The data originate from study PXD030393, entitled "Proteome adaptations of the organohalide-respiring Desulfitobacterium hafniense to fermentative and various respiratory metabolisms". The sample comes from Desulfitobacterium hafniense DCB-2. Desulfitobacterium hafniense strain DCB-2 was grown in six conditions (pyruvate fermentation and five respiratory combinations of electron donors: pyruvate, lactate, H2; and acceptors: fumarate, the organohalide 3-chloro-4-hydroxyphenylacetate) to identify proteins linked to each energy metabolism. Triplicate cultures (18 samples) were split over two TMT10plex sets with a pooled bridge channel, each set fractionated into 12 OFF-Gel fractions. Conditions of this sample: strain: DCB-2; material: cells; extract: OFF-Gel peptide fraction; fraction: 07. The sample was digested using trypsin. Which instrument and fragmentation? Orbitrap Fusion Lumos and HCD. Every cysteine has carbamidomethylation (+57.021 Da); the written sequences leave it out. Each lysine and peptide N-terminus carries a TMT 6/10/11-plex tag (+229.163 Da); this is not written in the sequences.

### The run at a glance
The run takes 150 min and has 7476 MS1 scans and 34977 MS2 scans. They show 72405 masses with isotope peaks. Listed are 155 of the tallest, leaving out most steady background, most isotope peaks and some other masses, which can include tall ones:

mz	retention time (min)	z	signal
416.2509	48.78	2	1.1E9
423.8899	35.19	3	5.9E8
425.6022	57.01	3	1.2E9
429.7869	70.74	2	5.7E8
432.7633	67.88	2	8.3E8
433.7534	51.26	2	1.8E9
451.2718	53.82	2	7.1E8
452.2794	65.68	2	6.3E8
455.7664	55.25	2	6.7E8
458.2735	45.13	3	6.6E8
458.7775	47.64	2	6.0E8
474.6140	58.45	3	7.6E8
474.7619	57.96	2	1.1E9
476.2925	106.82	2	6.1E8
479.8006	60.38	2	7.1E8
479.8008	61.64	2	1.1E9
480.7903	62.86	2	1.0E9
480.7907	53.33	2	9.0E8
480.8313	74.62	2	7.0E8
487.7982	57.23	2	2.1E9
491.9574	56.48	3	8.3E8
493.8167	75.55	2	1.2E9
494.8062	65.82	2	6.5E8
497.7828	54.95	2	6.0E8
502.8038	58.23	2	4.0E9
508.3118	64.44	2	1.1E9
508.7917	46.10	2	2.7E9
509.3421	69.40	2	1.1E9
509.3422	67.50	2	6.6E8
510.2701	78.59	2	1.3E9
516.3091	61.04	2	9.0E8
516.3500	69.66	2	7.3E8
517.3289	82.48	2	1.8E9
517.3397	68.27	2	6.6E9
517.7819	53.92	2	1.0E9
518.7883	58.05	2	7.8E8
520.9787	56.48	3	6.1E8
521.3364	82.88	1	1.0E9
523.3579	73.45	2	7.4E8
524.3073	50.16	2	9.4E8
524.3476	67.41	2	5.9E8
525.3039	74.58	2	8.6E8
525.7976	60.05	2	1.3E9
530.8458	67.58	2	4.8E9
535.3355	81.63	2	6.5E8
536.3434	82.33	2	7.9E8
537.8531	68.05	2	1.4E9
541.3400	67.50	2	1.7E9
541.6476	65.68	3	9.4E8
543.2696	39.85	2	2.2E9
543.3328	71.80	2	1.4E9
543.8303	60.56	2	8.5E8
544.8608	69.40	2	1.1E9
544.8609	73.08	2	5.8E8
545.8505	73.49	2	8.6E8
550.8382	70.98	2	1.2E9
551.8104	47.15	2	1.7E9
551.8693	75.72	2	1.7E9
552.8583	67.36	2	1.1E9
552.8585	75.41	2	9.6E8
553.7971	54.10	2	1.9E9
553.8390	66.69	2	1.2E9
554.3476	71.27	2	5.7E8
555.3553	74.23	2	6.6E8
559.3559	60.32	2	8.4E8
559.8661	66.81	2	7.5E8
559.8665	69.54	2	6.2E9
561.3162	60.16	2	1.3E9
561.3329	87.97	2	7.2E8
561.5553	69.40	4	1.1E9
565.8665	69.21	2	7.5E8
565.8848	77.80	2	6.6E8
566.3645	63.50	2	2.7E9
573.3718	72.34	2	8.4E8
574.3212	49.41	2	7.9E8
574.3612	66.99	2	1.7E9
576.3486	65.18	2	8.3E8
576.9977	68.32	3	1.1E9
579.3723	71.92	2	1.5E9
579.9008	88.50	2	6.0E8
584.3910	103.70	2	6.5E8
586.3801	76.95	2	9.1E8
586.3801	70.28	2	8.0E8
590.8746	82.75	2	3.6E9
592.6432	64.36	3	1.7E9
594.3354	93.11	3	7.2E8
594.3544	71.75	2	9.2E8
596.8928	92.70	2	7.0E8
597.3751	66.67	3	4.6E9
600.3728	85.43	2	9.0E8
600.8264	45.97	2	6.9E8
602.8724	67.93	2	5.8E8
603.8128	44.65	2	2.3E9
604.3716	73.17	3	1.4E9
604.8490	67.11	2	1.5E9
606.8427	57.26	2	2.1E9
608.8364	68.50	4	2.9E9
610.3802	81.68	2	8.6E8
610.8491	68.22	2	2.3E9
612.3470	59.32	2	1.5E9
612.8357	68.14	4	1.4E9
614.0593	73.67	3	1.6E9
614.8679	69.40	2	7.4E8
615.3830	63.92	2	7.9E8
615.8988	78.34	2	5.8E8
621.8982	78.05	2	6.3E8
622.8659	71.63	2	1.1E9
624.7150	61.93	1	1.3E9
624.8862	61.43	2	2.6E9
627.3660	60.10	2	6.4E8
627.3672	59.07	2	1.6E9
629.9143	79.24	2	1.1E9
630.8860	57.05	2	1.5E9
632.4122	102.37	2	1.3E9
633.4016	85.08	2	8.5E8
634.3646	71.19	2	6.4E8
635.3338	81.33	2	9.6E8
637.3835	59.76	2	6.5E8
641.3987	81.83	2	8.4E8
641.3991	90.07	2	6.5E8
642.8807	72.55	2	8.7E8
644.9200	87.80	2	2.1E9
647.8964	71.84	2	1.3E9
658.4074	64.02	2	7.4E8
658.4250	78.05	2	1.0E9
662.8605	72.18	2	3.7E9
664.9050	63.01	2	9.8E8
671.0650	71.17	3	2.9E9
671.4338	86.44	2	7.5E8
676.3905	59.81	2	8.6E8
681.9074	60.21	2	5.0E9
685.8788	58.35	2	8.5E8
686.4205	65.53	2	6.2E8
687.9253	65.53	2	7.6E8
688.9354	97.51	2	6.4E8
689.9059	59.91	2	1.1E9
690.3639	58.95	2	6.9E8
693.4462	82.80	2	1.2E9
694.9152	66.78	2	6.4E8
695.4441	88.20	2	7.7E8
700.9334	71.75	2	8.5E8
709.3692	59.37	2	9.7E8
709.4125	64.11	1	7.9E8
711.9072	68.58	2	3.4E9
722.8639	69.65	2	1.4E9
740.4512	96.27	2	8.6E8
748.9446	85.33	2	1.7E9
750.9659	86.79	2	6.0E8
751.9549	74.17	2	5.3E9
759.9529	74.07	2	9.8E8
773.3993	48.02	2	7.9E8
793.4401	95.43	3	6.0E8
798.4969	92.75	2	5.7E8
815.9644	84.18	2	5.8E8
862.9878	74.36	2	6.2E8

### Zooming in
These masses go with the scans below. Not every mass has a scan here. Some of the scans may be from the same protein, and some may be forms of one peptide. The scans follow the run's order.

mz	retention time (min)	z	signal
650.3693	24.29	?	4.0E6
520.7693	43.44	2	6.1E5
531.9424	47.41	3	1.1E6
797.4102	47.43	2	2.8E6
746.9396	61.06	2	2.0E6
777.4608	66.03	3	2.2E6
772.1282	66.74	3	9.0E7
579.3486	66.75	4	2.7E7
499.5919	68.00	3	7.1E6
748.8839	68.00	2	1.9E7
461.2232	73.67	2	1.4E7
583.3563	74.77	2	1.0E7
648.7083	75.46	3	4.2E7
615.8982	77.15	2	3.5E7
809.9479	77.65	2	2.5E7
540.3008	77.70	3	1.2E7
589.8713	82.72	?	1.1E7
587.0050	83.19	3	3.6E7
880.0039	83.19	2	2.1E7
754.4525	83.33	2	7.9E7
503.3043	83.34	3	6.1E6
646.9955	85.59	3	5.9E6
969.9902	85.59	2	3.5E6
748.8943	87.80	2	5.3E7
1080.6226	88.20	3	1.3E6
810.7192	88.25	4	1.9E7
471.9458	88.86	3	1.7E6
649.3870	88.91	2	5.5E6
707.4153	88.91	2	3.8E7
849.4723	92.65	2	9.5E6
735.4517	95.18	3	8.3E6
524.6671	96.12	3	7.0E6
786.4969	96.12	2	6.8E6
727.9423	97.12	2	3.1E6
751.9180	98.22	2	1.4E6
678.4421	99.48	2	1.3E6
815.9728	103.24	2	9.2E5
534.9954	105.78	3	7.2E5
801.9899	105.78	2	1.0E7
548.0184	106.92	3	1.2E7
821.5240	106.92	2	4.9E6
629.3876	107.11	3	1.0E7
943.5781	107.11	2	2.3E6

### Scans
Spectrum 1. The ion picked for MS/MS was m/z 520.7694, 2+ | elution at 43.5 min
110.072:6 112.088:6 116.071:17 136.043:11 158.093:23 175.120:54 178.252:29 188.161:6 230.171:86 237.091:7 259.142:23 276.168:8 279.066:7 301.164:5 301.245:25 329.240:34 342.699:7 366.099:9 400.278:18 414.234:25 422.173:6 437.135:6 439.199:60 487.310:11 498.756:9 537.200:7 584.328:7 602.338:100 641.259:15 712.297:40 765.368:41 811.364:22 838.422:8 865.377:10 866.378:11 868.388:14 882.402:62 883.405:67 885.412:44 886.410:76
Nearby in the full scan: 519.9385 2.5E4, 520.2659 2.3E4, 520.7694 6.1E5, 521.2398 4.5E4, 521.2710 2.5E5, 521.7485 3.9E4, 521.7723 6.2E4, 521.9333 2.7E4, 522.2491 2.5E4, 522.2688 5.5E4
Peak labels:
imm R-NH3	112.088
y1-NH3	158.093
y1	175.120
whole tag	230.171
y2-NH3	259.142
y2	276.168
DM(+31.99) internal	279.066
a1	301.245
b1	329.240
SDM(+31.99) internal	366.099
b2	400.278
y3-NH3	422.173
ASDM(+31.99) internal	437.135
y3	439.199
b3	487.310
y4-NH3	537.200
b4-H2O	584.328
b4	602.338
y5	641.259
y6	712.297
b5	765.368
Candidate: VASDM(+31.99)TR (90%)
From: Ribonucleoside-diphosphate reductase (Dhaf_0267, B8G0R6)

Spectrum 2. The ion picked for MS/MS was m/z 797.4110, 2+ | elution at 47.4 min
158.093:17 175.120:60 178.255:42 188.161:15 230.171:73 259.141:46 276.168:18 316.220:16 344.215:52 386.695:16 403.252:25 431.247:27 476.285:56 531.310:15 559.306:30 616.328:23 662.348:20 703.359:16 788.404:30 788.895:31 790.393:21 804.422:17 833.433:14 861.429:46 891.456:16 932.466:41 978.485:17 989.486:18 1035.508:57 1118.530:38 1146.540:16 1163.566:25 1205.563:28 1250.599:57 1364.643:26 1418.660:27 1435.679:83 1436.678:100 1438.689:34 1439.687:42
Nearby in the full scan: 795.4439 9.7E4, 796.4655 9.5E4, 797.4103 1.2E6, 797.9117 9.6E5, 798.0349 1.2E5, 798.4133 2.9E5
Peak labels:
y1-NH3	158.093
y1	175.120
whole tag	230.171
y2-NH3	259.141
y2	276.168
a1	316.220
b1	344.215
a2	403.252
b2	431.247
y4	476.285
a3	531.310
b3	559.306
b4	616.328
y6	662.348
b5	703.359
p-H2O++	788.404
p-NH3++	788.895
b6	790.393
y8	804.422
a7	833.433
b7	861.429
y9	891.456
b8	932.466
y10	978.485
b9	989.486
y11	1035.508
b10	1118.530
y12-NH3	1146.540
y12	1163.566
b11	1205.563
y13	1250.599
Candidate: NSQGSSAAGESITR (99%)
From: Major facilitator superfamily MFS_1 (Dhaf_1579, B8FPA4)

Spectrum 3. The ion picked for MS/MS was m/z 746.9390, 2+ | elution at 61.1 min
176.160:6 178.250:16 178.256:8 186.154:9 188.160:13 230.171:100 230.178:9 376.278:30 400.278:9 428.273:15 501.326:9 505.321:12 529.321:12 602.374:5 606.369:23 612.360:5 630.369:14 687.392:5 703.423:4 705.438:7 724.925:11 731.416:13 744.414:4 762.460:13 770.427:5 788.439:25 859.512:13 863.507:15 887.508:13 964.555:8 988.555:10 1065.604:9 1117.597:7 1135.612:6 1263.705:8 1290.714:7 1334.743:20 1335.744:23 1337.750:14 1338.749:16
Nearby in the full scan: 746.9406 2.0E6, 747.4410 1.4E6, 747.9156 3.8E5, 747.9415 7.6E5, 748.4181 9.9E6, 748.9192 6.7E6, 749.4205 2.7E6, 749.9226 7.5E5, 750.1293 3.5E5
Peak labels:
whole tag	230.171
y1	376.278
a2	400.278
b2	428.273
a3	501.326
y2	505.321
b3	529.321
a4	602.374
y3	606.369
b4-H2O	612.360
b4	630.369
a5	703.423
y4	705.438
b5	731.416
y5	762.460
b6-H2O	770.427
b6	788.439
a7	859.512
y6	863.507
b7	887.508
y7	964.555
b8	988.555
y8	1065.604
b9	1117.597
Candidate: PTTTTGVTEK (99%)
From: Ribonucleoside-diphosphate reductase (Dhaf_0267, B8G0R6)

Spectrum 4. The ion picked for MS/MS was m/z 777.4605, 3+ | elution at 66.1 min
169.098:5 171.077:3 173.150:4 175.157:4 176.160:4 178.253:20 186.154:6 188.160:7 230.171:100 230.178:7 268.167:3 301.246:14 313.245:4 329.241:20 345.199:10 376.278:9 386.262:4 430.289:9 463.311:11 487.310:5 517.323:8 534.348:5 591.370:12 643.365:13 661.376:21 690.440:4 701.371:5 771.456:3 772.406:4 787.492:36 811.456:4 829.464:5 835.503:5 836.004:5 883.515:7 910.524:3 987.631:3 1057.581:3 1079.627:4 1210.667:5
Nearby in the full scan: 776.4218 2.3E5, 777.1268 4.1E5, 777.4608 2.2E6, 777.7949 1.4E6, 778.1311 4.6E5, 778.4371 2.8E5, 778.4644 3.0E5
Peak labels: -
Candidate: unidentified

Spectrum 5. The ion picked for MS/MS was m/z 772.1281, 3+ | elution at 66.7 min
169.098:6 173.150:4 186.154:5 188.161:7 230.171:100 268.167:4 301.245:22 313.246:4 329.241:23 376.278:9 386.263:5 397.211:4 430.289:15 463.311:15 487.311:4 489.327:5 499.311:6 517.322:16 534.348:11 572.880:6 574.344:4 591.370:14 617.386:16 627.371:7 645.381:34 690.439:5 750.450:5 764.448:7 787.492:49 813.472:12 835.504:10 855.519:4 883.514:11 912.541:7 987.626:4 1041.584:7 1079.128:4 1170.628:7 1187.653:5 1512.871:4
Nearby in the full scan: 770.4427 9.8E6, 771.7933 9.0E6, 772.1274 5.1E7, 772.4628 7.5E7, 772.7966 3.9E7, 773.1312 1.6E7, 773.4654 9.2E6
Peak labels:
PA internal	169.098
whole tag	230.171
PAV internal	268.167
a1	301.245
b1	329.241
y1	376.278
PAVE internal	397.211
b2	430.289
y2	463.311
EK internal	487.311
a3	489.327
b3-H2O	499.311
b3	517.322
y6++	572.880
y3-NH3	574.344
y3	591.370
a4	617.386
b4-H2O	627.371
b4	645.381
y4	690.439
b10++	764.448
y5	787.492
b6	813.472
y11++	835.504
PAVEEK internal	883.514
b7	912.541
b8	1041.584
b9	1170.628
Candidate: VTSQPAVEEKPVQSK (99%)
From: Ribonucleoside-diphosphate reductase (Dhaf_0267, B8G0R6)

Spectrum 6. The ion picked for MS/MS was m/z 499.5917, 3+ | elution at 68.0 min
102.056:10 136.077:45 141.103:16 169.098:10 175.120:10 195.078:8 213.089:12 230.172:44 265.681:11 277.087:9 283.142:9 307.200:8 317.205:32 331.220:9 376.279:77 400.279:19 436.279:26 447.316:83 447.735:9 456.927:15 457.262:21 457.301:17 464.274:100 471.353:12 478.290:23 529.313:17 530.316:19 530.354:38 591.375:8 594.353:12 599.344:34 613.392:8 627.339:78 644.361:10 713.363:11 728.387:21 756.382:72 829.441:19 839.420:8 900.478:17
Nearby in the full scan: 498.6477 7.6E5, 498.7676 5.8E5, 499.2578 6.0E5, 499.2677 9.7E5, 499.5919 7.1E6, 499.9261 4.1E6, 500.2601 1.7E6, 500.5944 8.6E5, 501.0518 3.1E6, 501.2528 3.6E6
Peak labels:
imm E	102.056
imm Y	136.077
whole tag	230.172
EM(+15.99) internal	277.087
b1	317.205
y1	376.279
a2	436.279
y2	447.316
b2	464.274
y3-CH4SO	530.354
y3	594.353
a3	599.344
b3	627.339
a4	728.387
b4	756.382
b5-CH4SO	839.420
Candidate: SFYEM(+15.99)M(+15.99)AK (99%)
From: Ribonucleoside-diphosphate reductase (Dhaf_0267, B8G0R6)

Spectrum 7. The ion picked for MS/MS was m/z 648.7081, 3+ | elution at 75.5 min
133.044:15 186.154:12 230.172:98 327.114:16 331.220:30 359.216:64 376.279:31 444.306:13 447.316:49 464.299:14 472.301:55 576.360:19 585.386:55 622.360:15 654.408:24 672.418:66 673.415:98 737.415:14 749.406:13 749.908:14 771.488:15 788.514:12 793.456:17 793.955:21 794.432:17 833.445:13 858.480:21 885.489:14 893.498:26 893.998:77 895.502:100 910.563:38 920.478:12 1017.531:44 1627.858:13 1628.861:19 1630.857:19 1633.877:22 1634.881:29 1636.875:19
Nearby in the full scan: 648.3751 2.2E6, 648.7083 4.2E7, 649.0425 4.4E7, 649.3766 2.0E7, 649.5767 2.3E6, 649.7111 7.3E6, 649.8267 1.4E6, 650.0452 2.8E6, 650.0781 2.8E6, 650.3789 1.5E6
Peak labels:
imm C(cam)	133.044
whole tag	230.172
a1	331.220
b1	359.216
y1	376.279
a2	444.306
y2	447.316
b6++	464.299
b2	472.301
y3	576.360
b3	585.386
b4-H2O	654.408
b4	672.418
y4	673.415
b11++	749.406
b11++ iso1	749.908
b5	771.488
y12++	793.456
y12++ iso1	793.955
y5	833.445
b6-NH3	910.563
y6	920.478
y7	1017.531
Candidate: ELLSVRPSCPEAK (99%)
From: Molecular chaperone Hsp90 (Dhaf_2350, B8FTE7)

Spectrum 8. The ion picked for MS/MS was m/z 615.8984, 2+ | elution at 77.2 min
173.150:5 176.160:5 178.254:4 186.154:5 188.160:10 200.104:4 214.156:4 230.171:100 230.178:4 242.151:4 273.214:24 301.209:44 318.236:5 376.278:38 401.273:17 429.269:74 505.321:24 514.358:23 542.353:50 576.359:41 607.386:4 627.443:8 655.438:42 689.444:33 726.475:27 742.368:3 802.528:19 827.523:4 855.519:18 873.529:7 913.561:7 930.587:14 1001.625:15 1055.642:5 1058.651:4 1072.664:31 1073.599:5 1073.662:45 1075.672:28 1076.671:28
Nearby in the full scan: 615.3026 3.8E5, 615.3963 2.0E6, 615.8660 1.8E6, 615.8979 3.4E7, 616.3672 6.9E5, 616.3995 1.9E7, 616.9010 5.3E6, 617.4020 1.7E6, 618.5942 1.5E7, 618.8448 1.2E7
Peak labels:
QL-CO internal	214.156
whole tag	230.171
QL internal	242.151
a1	273.214
b1	301.209
y1	376.278
a2	401.273
b2	429.269
y2	505.321
a3	514.358
b3	542.353
y3	576.359
p-NH3++	607.386
a4	627.443
b4	655.438
y4	689.444
b5	726.475
y5	802.528
a6	827.523
b6	855.519
y6-NH3	913.561
y6	930.587
Candidate: AQLLAEK (99%)
From: Ribonucleoside-diphosphate reductase (Dhaf_0267, B8G0R6)

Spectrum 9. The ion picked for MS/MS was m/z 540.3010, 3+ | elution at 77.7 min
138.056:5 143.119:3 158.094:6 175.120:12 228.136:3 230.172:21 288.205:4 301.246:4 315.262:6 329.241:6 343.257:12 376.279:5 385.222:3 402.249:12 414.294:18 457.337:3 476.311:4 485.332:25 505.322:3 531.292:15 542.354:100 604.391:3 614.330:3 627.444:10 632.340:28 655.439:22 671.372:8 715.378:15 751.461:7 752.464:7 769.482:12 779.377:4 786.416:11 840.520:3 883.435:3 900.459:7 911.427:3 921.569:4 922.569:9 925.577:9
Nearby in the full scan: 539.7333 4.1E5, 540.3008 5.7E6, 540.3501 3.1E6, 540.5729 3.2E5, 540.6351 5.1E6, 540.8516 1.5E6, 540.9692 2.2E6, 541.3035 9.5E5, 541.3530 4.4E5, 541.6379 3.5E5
Peak labels:
y1-NH3	158.094
y1	175.120
IN internal	228.136
whole tag	230.172
y2	288.205
a1	315.262
b1	343.257
y3-NH3	385.222
y3	402.249
b2	414.294
a3	457.337
b3	485.332
y4	531.292
b4	542.354
y5-H2O	614.330
a5	627.444
y5	632.340
b5	655.439
y6-CH4SO	715.378
b6	769.482
y6	779.377
y7-CH4SO	786.416
b7	840.520
y8-CH4SO	900.459
Candidate: LAAGINAM(+15.99)TENLR (99%)
From: Methyl-accepting chemotaxis sensory transducer (Dhaf_2112, B8FS10)

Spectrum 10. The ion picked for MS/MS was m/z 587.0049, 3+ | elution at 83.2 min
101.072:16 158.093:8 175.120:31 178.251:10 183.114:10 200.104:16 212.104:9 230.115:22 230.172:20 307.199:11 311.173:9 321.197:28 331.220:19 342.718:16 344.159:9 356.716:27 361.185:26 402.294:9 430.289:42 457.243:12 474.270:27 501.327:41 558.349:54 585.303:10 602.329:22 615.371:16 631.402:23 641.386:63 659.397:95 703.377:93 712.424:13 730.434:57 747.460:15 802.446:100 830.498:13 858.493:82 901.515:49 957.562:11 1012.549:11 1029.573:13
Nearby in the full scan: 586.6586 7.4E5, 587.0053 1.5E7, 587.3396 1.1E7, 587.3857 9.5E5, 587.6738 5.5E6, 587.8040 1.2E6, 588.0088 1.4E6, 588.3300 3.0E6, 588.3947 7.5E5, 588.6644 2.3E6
Peak labels:
imm Q	101.072
y1-NH3	158.093
y1	175.120
AQ internal	200.104
TQ-H2O internal	212.104
TQ internal	230.115
whole tag	230.172
b1	331.220
y3-NH3	344.159
y3	361.185
a2	402.294
b2	430.289
y4-NH3	457.243
y4	474.270
b3	501.327
b4	558.349
y5-NH3	585.303
y5	602.329
a5	631.402
b5-H2O	641.386
b5	659.397
y6	703.377
b6-H2O	712.424
b6	730.434
y7	802.446
a7	830.498
b7	858.493
y8	901.515
b8	957.562
y9-NH3	1012.549
y9	1029.573
Candidate: TVAGTAQVVTQLGER (99%)
From: Methyl-accepting chemotaxis sensory transducer (Dhaf_2112, B8FS10)

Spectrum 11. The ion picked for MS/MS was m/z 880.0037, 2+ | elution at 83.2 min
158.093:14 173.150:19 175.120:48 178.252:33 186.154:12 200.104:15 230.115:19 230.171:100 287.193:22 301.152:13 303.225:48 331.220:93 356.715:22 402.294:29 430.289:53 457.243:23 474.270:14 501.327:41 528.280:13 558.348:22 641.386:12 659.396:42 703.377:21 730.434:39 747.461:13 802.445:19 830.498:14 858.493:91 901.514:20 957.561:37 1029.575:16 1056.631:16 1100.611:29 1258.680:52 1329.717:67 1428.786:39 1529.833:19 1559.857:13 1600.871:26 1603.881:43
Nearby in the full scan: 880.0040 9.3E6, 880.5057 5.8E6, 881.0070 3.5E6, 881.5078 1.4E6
The same neutral mass as scan 10, at another charge and at about the same time. The peaks in common include that scan's b7, b8, y1, y4, y6, y7, y8 and y9.
Peak labels:
y1-NH3	158.093
y1	175.120
AQ internal	200.104
TQ internal	230.115
whole tag	230.171
TAQ internal	301.152
a1	303.225
b1	331.220
a2	402.294
b2	430.289
y4-NH3	457.243
y4	474.270
b3	501.327
b4	558.348
b5-H2O	641.386
b5	659.396
y6	703.377
b6	730.434
y7	802.445
a7	830.498
b7	858.493
y8	901.514
b8	957.561
y9	1029.575
b9	1056.631
y10	1100.611
y12	1258.680
y13	1329.717
y14	1428.786
Candidate: TVAGTAQVVTQLGER (99%)
From: Methyl-accepting chemotaxis sensory transducer (Dhaf_2112, B8FS10)

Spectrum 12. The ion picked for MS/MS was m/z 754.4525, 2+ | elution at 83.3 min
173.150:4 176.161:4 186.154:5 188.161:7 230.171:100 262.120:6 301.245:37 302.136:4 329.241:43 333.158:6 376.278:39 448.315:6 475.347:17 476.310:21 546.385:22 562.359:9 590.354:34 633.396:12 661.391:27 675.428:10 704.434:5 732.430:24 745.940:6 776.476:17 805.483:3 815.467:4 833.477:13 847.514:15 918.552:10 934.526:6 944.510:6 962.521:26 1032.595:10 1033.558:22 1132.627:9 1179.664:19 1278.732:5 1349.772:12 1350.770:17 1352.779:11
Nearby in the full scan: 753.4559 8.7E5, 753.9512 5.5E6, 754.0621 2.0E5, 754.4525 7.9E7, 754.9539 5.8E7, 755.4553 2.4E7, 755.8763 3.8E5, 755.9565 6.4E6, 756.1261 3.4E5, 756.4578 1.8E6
Peak labels:
whole tag	230.171
FN internal	262.120
a1	301.245
ATE internal	302.136
b1	329.241
FNA internal	333.158
y1	376.278
a2	448.315
y2	475.347
b2	476.310
y3	546.385
a3	562.359
b3	590.354
a4	633.396
b4	661.391
y4	675.428
a5	704.434
b5	732.430
p-NH3++	745.940
y5	776.476
a6	805.483
b6-H2O	815.467
b6	833.477
y6	847.514
y7	918.552
a7	934.526
b7-H2O	944.510
b7	962.521
y8	1032.595
b8	1033.558
b9	1132.627
y9	1179.664
Candidate: VFNAATEAVK (99%)
From: Ribonucleoside-diphosphate reductase (Dhaf_0267, B8G0R6)

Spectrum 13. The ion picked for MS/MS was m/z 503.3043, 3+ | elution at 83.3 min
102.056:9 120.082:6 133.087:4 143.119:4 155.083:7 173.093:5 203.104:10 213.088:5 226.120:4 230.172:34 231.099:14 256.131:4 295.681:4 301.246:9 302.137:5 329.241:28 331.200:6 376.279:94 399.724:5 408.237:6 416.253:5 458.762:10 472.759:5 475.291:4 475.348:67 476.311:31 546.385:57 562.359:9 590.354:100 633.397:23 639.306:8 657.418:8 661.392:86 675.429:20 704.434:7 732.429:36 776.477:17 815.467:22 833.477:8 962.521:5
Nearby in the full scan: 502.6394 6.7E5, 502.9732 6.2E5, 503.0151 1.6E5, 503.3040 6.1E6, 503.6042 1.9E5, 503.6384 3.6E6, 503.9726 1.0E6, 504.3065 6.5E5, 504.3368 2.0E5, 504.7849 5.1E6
Same neutral mass as scan 12, in a different charge state and at about the same time. The peaks in common include scan 12's b5, b6, b7, y1, y2, y3, y4 and y5.
Peak labels:
imm E	102.056
imm F	120.082
AT-H2O internal	155.083
AT internal	173.093
TE-CO internal	203.104
TE-H2O internal	213.088
whole tag	230.172
TE internal	231.099
a1	301.246
ATE internal	302.137
b1	329.241
y1	376.279
y2	475.348
b2	476.311
y3	546.385
a3	562.359
b3	590.354
a4	633.397
y4-H2O	657.418
b4	661.392
y4	675.429
a5	704.434
b5	732.429
y5	776.477
b6-H2O	815.467
b6	833.477
b7	962.521
Candidate: VFNAATEAVK (99%)
From: Ribonucleoside-diphosphate reductase (Dhaf_0267, B8G0R6)

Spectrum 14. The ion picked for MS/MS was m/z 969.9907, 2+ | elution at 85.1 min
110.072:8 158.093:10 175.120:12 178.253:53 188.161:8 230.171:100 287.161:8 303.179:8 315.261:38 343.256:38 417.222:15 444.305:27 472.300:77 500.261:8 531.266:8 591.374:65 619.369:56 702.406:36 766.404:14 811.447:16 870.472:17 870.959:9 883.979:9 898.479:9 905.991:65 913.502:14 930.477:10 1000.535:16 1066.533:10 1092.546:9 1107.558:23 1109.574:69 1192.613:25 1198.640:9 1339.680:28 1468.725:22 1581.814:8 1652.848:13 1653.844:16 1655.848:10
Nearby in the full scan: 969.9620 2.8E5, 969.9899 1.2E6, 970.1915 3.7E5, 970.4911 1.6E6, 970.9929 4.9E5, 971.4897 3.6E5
Peak labels:
y1-NH3	158.093
y1	175.120
whole tag	230.171
y3	303.179
a1	315.261
b1	343.256
y4	417.222
a2	444.305
b2	472.300
y5-CH4SO	500.261
a3	591.374
b3	619.369
b4-CH4SO	702.406
b4	766.404
y8-CH4SO	811.447
y9-CH4SO	898.479
b6-CH4SO	913.502
b7-CH4SO	1000.535
y11-CH4SO	1109.574
b9-CH4SO	1198.640
Candidate: LEFM(+15.99)PNSPTLM(+15.99)NAGR (99%)
From: Ribonucleoside-diphosphate reductase (Dhaf_0267, B8G0R6)

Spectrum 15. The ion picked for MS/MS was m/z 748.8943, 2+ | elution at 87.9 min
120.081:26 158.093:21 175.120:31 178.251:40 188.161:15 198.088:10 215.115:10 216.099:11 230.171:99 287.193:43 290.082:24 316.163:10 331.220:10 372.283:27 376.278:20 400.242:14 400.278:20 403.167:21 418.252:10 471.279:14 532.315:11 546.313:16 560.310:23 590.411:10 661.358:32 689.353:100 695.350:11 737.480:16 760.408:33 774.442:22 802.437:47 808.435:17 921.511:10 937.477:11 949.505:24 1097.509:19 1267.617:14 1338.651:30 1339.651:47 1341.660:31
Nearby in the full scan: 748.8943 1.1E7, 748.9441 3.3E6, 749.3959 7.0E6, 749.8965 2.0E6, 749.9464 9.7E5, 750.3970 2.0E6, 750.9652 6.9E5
Peak labels:
imm F	120.081
y1-NH3	158.093
y1	175.120
TN-H2O internal	198.088
y2-NH3	215.115
TN internal	216.099
whole tag	230.171
b1	287.193
CE internal	290.082
y3-NH3	316.163
a2	372.283
b2	400.278
ICE internal	403.167
a3	532.315
b3	560.310
a4	661.358
b4	689.353
y6	695.350
a5	774.442
b5	802.437
y7	808.435
a6	921.511
y8	937.477
b6	949.505
y9	1097.509
Candidate: GICEIFTNTGR (99%)
From: Ribonucleoside-diphosphate reductase (Dhaf_0267, B8G0R6)
Likely interfering peptide: TSQVDFTLK (2+), giving y1 376.278, b2 418.252, b3 546.313, y3 590.411, y4 737.480, b5 760.408

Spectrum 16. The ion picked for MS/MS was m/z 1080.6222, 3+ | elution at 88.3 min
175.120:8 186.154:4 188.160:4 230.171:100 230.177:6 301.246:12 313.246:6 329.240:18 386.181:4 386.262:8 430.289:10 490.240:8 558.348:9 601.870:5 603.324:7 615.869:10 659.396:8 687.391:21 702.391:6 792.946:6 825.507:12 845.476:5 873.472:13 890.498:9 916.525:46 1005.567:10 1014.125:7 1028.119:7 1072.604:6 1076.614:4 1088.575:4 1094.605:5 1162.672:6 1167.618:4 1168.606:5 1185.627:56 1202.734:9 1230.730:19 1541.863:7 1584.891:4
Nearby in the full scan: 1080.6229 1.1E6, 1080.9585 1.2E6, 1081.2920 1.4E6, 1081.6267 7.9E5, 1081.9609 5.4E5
Peak labels:
y1	175.120
whole tag	230.171
a1	301.246
b1	329.240
y3-NH3	386.181
b2	430.289
y4	490.240
b3	558.348
y5	603.324
b6++	615.869
a4	659.396
b4	687.391
y6	702.391
b10++	792.946
PAGELK internal	825.507
a5	845.476
b5	873.472
y8	916.525
y17++	1005.567
b12++	1028.119
y10	1088.575
b15++	1162.672
y11-H2O	1167.618
y11-NH3	1168.606
y11	1185.627
a6	1202.734
b6	1230.730
b10	1584.891
Candidate: VTQEWKPAGELKPGDTIVLSNNR (99%)
From: Ribonucleoside-diphosphate reductase (Dhaf_0267, B8G0R6)

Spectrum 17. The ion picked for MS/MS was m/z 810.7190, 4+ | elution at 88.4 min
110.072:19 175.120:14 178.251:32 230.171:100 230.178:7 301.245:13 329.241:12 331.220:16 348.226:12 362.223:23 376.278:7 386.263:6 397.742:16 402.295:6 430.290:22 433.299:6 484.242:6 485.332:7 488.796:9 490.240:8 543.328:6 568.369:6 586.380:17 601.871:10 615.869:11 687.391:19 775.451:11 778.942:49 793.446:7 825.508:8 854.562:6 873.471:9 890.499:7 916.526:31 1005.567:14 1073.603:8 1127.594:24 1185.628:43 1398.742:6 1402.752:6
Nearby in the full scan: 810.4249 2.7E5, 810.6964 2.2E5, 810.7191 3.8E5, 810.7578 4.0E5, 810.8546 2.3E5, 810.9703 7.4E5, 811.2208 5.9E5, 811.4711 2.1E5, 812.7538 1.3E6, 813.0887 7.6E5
Same neutral mass as scan 16, at another charge and at about the same time. Recurring here: that scan's b4, b5, b6++, y1, y4, y8, y11 and y17++.
Peak labels:
y1	175.120
whole tag	230.171
a1	301.245
b1	329.241
a2	402.295
b2	430.290
PGDTI internal	484.242
y4	490.240
b6++	615.869
b4	687.391
b15+++	775.451
PAGELK internal	825.508
b5	873.471
y8	916.526
y17++	1005.567
y11	1185.628
Candidate: VTQEWKPAGELKPGDTIVLSNNR (90%)
From: Ribonucleoside-diphosphate reductase (Dhaf_0267, B8G0R6)

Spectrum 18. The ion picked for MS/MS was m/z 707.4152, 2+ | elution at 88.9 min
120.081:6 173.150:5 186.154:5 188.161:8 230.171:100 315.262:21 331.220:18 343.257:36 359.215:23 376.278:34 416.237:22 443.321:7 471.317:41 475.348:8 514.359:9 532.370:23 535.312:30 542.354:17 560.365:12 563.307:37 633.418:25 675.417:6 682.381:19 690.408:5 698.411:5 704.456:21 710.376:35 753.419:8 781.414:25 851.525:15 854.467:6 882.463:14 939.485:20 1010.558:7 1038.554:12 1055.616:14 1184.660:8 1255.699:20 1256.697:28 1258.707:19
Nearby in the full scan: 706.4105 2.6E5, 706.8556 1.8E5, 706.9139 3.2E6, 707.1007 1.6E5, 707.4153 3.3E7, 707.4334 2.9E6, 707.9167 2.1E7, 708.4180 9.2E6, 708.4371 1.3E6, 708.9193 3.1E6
Peak labels:
imm F	120.081
whole tag	230.171
a1	331.220
b1	359.215
y1	376.278
b2	416.237
y2	475.348
y3-H2O	514.359
y3	532.370
a3	535.312
b3	563.307
y4	633.418
a4	682.381
p-H2O++	698.411
y5	704.456
b4	710.376
a5	753.419
b5	781.414
y6	851.525
a6	854.467
b6	882.463
b7	939.485
a8	1010.558
b8	1038.554
y8	1055.616
Candidate: EGFFATGVK (99%)
From: Ribonucleoside-diphosphate reductase (Dhaf_0267, B8G0R6)

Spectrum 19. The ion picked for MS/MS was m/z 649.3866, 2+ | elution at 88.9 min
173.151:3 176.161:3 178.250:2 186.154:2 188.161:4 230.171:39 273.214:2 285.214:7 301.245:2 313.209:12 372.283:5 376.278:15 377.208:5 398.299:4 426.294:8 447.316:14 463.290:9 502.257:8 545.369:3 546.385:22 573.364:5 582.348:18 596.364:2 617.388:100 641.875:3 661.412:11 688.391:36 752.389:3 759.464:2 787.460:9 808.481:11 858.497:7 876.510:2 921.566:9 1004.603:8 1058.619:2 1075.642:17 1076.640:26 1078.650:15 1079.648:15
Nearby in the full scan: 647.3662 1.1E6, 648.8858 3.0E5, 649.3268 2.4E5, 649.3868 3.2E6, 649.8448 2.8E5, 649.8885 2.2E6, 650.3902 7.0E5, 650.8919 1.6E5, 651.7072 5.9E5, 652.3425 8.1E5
Peak labels:
whole tag	230.171
y1	376.278
b1	377.208
b2-CH4SO	426.294
y2	447.316
y3	546.385
b3-CH4SO	573.364
p-CH4SO++	617.388
y4	661.412
b4-CH4SO	688.391
b4	752.389
b5-CH4SO	787.460
y5	808.481
b6-CH4SO	858.497
y6	921.566
Candidate: M(+15.99)LFDVAK (99%)
From: Nucleotidyl transferase AbiEii/AbiGii toxin family protein (Dhaf_4654, B8FXQ0)

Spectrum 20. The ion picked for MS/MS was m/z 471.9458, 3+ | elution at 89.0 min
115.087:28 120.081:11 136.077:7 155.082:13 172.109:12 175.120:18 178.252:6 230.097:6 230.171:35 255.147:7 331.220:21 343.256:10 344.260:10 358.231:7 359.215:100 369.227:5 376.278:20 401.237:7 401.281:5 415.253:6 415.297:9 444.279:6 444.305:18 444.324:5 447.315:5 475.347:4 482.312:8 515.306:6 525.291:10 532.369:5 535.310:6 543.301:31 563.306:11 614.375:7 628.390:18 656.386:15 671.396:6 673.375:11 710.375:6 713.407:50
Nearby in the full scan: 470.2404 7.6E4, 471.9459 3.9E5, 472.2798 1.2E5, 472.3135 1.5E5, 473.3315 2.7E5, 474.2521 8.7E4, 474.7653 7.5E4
Same neutral mass as scan 18, in a different charge state and at about the same time. The peaks in common include scan 18's b1, b3, b4, y1, y2 and y3.
Peak labels:
imm F	120.081
whole tag	230.171
a1	331.220
b1	359.215
y1	376.278
y2	475.347
y3	532.369
a3	535.310
b3	563.306
b4	710.375
Candidate: EGFFATGVK (99%)
From: Ribonucleoside-diphosphate reductase (Dhaf_0267, B8G0R6)

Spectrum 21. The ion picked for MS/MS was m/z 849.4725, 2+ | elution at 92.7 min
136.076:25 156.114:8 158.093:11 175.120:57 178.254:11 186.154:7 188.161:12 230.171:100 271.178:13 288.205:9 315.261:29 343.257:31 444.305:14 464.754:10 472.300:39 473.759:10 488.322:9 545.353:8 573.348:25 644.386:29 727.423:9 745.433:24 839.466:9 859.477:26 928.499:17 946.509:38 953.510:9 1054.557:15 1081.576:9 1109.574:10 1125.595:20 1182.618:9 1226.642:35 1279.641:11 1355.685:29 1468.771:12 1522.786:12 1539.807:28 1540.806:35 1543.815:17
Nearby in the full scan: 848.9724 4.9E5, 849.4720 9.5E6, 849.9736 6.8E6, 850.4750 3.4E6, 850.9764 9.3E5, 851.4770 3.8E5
Peak labels:
imm Y	136.076
y1-NH3	158.093
y1	175.120
whole tag	230.171
y2-NH3	271.178
y2	288.205
a1	315.261
b1	343.257
a2	444.305
b2	472.300
y4	488.322
a3	545.353
b3	573.348
b4	644.386
b5-H2O	727.423
b5	745.433
y7	839.466
b6	859.477
b7-H2O	928.499
b7	946.509
y8	953.510
y9	1054.557
a8	1081.576
b8	1109.574
y10	1125.595
y11	1226.642
b10-H2O	1279.641
y12	1355.685
Candidate: LETATNSYTSLLR (99%)
From: Nucleotidyl transferase AbiEii/AbiGii toxin family protein (Dhaf_4654, B8FXQ0)

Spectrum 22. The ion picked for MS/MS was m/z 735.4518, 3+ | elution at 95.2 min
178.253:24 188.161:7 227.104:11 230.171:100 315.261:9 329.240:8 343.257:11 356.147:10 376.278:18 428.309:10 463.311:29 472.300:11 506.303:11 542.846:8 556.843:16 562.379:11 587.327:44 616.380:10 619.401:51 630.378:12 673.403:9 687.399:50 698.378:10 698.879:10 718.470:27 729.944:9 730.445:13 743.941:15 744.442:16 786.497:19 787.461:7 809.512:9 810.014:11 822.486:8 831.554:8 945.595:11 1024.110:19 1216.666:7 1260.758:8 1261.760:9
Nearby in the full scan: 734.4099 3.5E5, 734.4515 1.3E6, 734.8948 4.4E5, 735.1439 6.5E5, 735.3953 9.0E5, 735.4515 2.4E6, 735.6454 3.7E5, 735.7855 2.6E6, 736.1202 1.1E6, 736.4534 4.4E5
Peak labels:
whole tag	230.171
a1	315.261
b1	343.257
y1	376.278
y2	463.311
b2	472.300
b6++	556.843
y3	562.379
b3	587.327
y4	619.401
b7++	630.378
b8++	687.399
y5	718.470
b9++	743.941
b9++ iso1	744.442
y11++	809.512
y11++ iso1	810.014
y6	831.554
y7	945.595
y10	1260.758
y10 iso1	1261.760
Candidate: IEDKPAFNLVGVSK (99%)
From: Transcriptional regulator, AraC family (Dhaf_2251, B8FSS1)

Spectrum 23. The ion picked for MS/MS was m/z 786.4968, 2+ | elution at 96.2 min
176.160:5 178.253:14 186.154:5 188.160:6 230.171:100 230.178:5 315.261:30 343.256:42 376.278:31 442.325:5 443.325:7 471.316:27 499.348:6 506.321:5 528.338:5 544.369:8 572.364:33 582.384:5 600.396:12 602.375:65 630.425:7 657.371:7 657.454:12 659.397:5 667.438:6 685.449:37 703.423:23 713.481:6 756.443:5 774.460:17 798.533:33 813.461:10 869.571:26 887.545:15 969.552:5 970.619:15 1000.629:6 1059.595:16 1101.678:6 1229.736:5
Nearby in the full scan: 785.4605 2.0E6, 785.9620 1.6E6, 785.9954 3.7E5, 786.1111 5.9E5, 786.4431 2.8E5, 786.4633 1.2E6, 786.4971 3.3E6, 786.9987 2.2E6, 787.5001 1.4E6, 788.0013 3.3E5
Peak labels:
whole tag	230.171
a1	315.261
b1	343.256
y1	376.278
a2	443.325
b2	471.316
a3	544.369
b3	572.364
y3	602.375
a4	657.454
b4-H2O	667.438
b4	685.449
y4	703.423
y5-H2O	756.443
y5	774.460
b5	798.533
b6	869.571
y6	887.545
b7	970.619
y7	1000.629
y8	1101.678
y9	1229.736
Candidate: IQTLLATPEK (99%)
From: Nucleotidyl transferase AbiEii/AbiGii toxin family protein (Dhaf_4654, B8FXQ0)

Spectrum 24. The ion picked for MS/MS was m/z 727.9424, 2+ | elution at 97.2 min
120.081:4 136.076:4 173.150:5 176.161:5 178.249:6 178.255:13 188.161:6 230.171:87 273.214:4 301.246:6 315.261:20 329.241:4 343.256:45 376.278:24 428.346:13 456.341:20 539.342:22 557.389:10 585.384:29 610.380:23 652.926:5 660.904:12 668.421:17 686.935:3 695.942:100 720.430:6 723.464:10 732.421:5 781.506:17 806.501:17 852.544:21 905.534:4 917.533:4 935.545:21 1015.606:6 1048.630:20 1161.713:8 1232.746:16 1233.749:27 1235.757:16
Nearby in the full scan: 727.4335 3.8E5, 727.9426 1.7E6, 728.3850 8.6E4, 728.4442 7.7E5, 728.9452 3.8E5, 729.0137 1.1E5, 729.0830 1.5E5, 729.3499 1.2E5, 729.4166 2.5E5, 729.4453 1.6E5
Peak labels:
imm Y	136.076
whole tag	230.171
a1	315.261
b1	343.256
y1	376.278
a2	428.346
b2	456.341
y2	539.342
a3	557.389
b3	585.384
y3	610.380
b4-CH4SO	668.421
p-CH4SO++	695.942
y4	723.464
b4	732.421
b5-CH4SO	781.506
y5-CH4SO	806.501
b6-CH4SO	852.544
y6-CH4SO	935.545
b7-CH4SO	1015.606
y7-CH4SO	1048.630
Candidate: LIEM(+15.99)LAYK (99%)
From: Nucleotidyl transferase AbiEii/AbiGii toxin family protein (Dhaf_4654, B8FXQ0)

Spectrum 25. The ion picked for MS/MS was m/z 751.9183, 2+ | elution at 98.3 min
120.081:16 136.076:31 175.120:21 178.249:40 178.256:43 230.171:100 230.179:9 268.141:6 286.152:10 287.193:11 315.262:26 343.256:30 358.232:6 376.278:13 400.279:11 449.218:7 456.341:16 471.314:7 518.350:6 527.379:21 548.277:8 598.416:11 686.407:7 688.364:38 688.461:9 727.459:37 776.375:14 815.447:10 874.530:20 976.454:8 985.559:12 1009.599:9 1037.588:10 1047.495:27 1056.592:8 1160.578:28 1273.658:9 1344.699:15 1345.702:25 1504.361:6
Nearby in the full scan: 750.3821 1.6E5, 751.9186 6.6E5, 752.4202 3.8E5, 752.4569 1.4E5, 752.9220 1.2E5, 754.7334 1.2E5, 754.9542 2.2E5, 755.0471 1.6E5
Peak labels:
imm F	120.081
imm Y	136.076
y1	175.120
whole tag	230.171
y2-NH3	286.152
a1	315.262
b1	343.256
y3-NH3	449.218
b2	456.341
b3	527.379
b4	598.416
b5	727.459
y5	776.375
b6	874.530
y7	976.454
a7	1009.599
b7	1037.588
y8	1047.495
y9	1160.578
Candidate: ILAAEFYYQR (99%)
From: Nucleotidyl transferase AbiEii/AbiGii toxin family protein (Dhaf_4654, B8FXQ0)

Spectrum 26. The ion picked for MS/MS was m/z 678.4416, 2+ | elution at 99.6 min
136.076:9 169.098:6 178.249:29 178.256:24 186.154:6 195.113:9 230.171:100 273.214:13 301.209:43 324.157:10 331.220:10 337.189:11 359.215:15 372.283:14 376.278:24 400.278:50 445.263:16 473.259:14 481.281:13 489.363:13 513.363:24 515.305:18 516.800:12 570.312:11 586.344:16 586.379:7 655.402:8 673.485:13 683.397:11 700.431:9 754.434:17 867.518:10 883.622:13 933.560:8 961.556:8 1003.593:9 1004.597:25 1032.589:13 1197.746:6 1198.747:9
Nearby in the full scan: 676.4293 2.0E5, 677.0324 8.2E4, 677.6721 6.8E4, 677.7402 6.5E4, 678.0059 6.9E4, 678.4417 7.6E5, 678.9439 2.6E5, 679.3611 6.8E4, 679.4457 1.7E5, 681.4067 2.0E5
Peak labels:
whole tag	230.171
a1	331.220
b1	359.215
y1	376.278
a2	445.263
b2	473.259
y2	489.363
b3	570.312
a4	655.402
y4	673.485
b4	683.397
b5	754.434
b6	867.518
y6	883.622
Candidate: ENPIALLK (99%)
From: Serine protease (Dhaf_3307, B8G2H5)

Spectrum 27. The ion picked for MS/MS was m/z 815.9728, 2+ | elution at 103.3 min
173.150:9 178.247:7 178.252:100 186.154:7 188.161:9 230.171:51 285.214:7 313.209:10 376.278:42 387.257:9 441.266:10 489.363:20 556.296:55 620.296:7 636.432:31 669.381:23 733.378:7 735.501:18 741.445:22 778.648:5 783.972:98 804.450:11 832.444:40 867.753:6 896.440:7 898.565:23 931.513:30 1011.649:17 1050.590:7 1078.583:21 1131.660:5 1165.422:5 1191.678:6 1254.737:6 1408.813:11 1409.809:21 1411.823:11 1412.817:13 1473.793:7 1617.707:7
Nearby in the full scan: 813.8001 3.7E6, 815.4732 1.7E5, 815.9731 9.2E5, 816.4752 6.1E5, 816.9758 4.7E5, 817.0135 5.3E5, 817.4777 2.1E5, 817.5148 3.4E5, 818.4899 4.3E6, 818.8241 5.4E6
Peak labels:
whole tag	230.171
y1	376.278
b2-CH4SO	441.266
y2	489.363
b3-CH4SO	556.296
b3	620.296
y3	636.432
b4-CH4SO	669.381
b4	733.378
y4	735.501
p-CH4SO++	783.972
b5-CH4SO	832.444
b5	896.440
y5	898.565
b6-CH4SO	931.513
y6	1011.649
b7-CH4SO	1078.583
y8	1254.737
Candidate: M(+15.99)QDIYVFLK (99%)
From: Nucleotidyl transferase AbiEii/AbiGii toxin family protein (Dhaf_4654, B8FXQ0)

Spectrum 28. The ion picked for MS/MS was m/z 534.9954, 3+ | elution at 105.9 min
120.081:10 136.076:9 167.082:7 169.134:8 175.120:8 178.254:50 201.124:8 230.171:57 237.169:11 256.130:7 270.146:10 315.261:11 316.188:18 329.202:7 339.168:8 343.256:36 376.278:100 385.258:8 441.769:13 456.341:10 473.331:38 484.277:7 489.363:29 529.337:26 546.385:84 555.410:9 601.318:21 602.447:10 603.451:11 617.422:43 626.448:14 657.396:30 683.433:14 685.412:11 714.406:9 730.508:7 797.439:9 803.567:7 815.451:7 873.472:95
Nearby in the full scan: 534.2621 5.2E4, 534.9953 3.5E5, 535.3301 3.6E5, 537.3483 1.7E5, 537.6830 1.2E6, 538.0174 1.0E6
Peak labels:
whole tag	230.171
a1	315.261
b1	343.256
y1	376.278
y2	489.363
b2	529.337
y3	546.385
y4	617.422
b3	657.396
y5	730.508
b5	873.472
Candidate: LWQTDLAGLK (99%)
From: Ribonucleoside-diphosphate reductase (Dhaf_0267, B8G0R6)

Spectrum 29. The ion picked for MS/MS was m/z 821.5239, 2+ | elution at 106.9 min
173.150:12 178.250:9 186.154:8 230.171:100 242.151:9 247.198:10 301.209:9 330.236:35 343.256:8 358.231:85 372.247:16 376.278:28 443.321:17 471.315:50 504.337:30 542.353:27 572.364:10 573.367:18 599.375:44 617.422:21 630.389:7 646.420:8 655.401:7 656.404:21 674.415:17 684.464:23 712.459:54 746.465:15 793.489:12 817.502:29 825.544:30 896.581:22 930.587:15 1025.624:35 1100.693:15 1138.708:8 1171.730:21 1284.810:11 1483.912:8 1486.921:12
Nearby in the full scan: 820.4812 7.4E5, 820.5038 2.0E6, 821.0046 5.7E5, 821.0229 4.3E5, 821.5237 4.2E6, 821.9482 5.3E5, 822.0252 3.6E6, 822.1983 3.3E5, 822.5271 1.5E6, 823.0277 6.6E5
Peak labels:
whole tag	230.171
IQ internal	242.151
a1	330.236
b1	358.231
y1	376.278
a2	443.321
b2	471.315
y2	504.337
b3	542.353
b4	599.375
y3	617.422
a5	684.464
b5	712.459
y4	746.465
y5	817.502
b6	825.544
b7	896.581
y6	930.587
b8	1025.624
y8	1100.693
b9	1138.708
y9	1171.730
y10	1284.810
Candidate: QIAGLIAEIQK (99%)
From: Methyl-accepting chemotaxis sensory transducer (Dhaf_2112, B8FS10)

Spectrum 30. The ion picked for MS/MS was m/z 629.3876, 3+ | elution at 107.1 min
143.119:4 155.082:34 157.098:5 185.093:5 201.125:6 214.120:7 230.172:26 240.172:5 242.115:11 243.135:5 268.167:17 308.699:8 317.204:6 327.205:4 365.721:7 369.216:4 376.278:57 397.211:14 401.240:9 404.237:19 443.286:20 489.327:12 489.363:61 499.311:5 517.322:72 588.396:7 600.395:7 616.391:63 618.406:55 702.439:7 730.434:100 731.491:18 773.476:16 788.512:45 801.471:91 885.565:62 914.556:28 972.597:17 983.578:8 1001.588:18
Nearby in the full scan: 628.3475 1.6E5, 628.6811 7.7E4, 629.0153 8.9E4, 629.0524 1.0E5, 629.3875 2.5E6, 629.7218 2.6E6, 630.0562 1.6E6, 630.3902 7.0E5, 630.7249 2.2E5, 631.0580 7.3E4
Peak labels:
PG internal	155.082
SP-CO internal	157.098
SP internal	185.093
SL internal	201.125
VN internal	214.120
whole tag	230.172
SPG internal	242.115
LE internal	243.135
PGL internal	268.167
b1	317.204
LVN internal	327.205
ALSP internal	369.216
y1	376.278
PGLE internal	397.211
b2	404.237
y6++	443.286
a3	489.327
y2	489.363
b3-H2O	499.311
b3	517.322
a4	588.396
y3-H2O	600.395
b4	616.391
y3	618.406
a5	702.439
b5	730.434
y4	731.491
a6	773.476
y5	788.512
b6	801.471
y6	885.565
b7	914.556
y7	972.597
b8-H2O	983.578
b8	1001.588
Candidate: SSLVNALSPGLELK (99%)
From: Small ribosomal subunit biogenesis GTPase RsgA (rsgA, B8FS71)

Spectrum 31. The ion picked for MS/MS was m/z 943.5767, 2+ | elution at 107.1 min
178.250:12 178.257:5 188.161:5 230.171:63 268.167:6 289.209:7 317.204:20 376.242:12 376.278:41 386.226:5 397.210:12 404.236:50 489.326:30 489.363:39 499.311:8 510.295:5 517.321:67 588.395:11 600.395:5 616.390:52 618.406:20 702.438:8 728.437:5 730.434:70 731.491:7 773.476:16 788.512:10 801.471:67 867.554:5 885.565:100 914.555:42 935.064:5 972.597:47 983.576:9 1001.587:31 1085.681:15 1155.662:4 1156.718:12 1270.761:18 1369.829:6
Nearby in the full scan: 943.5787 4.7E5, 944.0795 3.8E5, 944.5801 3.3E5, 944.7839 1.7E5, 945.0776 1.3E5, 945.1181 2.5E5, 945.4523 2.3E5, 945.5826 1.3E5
Same neutral mass as scan 30, at another charge and at about the same time. Recurring here: that scan's b8, y1, y2, y3, y4, y5, y6 and y7.
Peak labels:
whole tag	230.171
PGL internal	268.167
a1	289.209
b1	317.204
a2	376.242
y1	376.278
b2-H2O	386.226
PGLE internal	397.210
b2	404.236
a3	489.326
y2	489.363
b3-H2O	499.311
PGLEL internal	510.295
b3	517.321
a4	588.395
y3-H2O	600.395
b4	616.390
y3	618.406
a5	702.438
b5	730.434
y4	731.491
a6	773.476
y5	788.512
b6	801.471
y6-H2O	867.554
y6	885.565
b7	914.555
p-NH3++	935.064
y7	972.597
b8-H2O	983.576
b8	1001.587
y8	1085.681
b10	1155.662
y9	1156.718
y10	1270.761
y11	1369.829
Candidate: SSLVNALSPGLELK (99%)
From: Small ribosomal subunit biogenesis GTPase RsgA (rsgA, B8FS71)

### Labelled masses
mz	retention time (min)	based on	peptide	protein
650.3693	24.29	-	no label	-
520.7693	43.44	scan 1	VASDM(+31.99)TR	Ribonucleoside-diphosphate reductase (B8G0R6)
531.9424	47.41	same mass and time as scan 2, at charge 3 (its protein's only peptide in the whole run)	NSQGSSAAGESITR	Major facilitator superfamily MFS_1 (B8FPA4) (rests on one peptide)
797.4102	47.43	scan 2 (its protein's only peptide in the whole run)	NSQGSSAAGESITR	Major facilitator superfamily MFS_1 (B8FPA4) (rests on one peptide)
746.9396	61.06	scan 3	PTTTTGVTEK	Ribonucleoside-diphosphate reductase (B8G0R6)
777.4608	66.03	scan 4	no label	-
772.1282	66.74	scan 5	VTSQPAVEEKPVQSK	Ribonucleoside-diphosphate reductase (B8G0R6)
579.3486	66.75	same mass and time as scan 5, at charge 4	VTSQPAVEEKPVQSK	Ribonucleoside-diphosphate reductase (B8G0R6)
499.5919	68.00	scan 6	SFYEM(+15.99)M(+15.99)AK	Ribonucleoside-diphosphate reductase (B8G0R6)
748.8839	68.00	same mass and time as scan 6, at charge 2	SFYEM(+15.99)M(+15.99)AK	Ribonucleoside-diphosphate reductase (B8G0R6)
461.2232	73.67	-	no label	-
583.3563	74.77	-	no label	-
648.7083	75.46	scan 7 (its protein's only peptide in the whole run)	ELLSVRPSCPEAK	Molecular chaperone Hsp90 (B8FTE7) (rests on one peptide)
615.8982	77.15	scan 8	AQLLAEK	Ribonucleoside-diphosphate reductase (B8G0R6)
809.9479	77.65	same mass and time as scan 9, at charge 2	LAAGINAM(+15.99)TENLR	Methyl-accepting chemotaxis sensory transducer (B8FS10)
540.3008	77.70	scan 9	LAAGINAM(+15.99)TENLR	Methyl-accepting chemotaxis sensory transducer (B8FS10)
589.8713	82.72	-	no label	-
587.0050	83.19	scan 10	TVAGTAQVVTQLGER	Methyl-accepting chemotaxis sensory transducer (B8FS10)
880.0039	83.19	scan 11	TVAGTAQVVTQLGER	Methyl-accepting chemotaxis sensory transducer (B8FS10)
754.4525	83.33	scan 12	VFNAATEAVK	Ribonucleoside-diphosphate reductase (B8G0R6)
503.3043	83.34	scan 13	VFNAATEAVK	Ribonucleoside-diphosphate reductase (B8G0R6)
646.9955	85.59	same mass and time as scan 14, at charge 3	LEFM(+15.99)PNSPTLM(+15.99)NAGR	Ribonucleoside-diphosphate reductase (B8G0R6)
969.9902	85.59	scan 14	LEFM(+15.99)PNSPTLM(+15.99)NAGR	Ribonucleoside-diphosphate reductase (B8G0R6)
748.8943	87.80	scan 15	GICEIFTNTGR	Ribonucleoside-diphosphate reductase (B8G0R6)
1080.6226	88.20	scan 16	VTQEWKPAGELKPGDTIVLSNNR	Ribonucleoside-diphosphate reductase (B8G0R6)
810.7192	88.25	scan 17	VTQEWKPAGELKPGDTIVLSNNR	Ribonucleoside-diphosphate reductase (B8G0R6)
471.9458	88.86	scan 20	EGFFATGVK	Ribonucleoside-diphosphate reductase (B8G0R6)
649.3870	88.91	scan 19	M(+15.99)LFDVAK	Nucleotidyl transferase AbiEii/AbiGii toxin family protein (B8FXQ0)
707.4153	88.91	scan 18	EGFFATGVK	Ribonucleoside-diphosphate reductase (B8G0R6)
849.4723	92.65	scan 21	LETATNSYTSLLR	Nucleotidyl transferase AbiEii/AbiGii toxin family protein (B8FXQ0)
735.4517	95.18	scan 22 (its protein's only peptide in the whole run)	IEDKPAFNLVGVSK	Transcriptional regulator, AraC family (B8FSS1) (rests on one peptide)
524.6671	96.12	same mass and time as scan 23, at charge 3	IQTLLATPEK	Nucleotidyl transferase AbiEii/AbiGii toxin family protein (B8FXQ0)
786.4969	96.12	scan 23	IQTLLATPEK	Nucleotidyl transferase AbiEii/AbiGii toxin family protein (B8FXQ0)
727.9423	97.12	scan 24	LIEM(+15.99)LAYK	Nucleotidyl transferase AbiEii/AbiGii toxin family protein (B8FXQ0)
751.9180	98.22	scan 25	ILAAEFYYQR	Nucleotidyl transferase AbiEii/AbiGii toxin family protein (B8FXQ0)
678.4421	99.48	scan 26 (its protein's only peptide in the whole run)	ENPIALLK	Serine protease (B8G2H5) (rests on one peptide)
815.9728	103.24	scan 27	M(+15.99)QDIYVFLK	Nucleotidyl transferase AbiEii/AbiGii toxin family protein (B8FXQ0)
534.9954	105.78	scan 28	LWQTDLAGLK	Ribonucleoside-diphosphate reductase (B8G0R6)
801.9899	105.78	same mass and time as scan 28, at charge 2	LWQTDLAGLK	Ribonucleoside-diphosphate reductase (B8G0R6)
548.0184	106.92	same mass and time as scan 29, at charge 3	QIAGLIAEIQK	Methyl-accepting chemotaxis sensory transducer (B8FS10)
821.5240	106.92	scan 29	QIAGLIAEIQK	Methyl-accepting chemotaxis sensory transducer (B8FS10)
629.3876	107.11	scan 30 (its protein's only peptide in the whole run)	SSLVNALSPGLELK	rsgA (rests on one peptide)
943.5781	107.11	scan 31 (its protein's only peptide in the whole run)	SSLVNALSPGLELK	rsgA (rests on one peptide)

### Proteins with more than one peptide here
- Scans 1, 3, 5, 6, 8, 12, 13, 14, 15, 16, 17, 18, 20 and 28: 11 peptides of Ribonucleoside-diphosphate reductase (Dhaf_0267, B8G0R6). These scans cover residues 71-93, 160-169, 322-330, 353-359, 362-384, 519-528, 595-601, 982-991, 1009-1019 and 1094-1108 of its 1153 residues.
- Scans 9, 10, 11 and 29: 3 peptides of Methyl-accepting chemotaxis sensory transducer (Dhaf_2112, B8FS10). These scans cover residues 250-262, 369-383 and 442-452 of its 571 residues.
- Scans 19, 21, 23, 24, 25 and 27: 6 peptides of Nucleotidyl transferase AbiEii/AbiGii toxin family protein (Dhaf_4654, B8FXQ0). These scans cover residues 90-102, 198-207, 209-215, 229-246 and 285-293 of its 335 residues.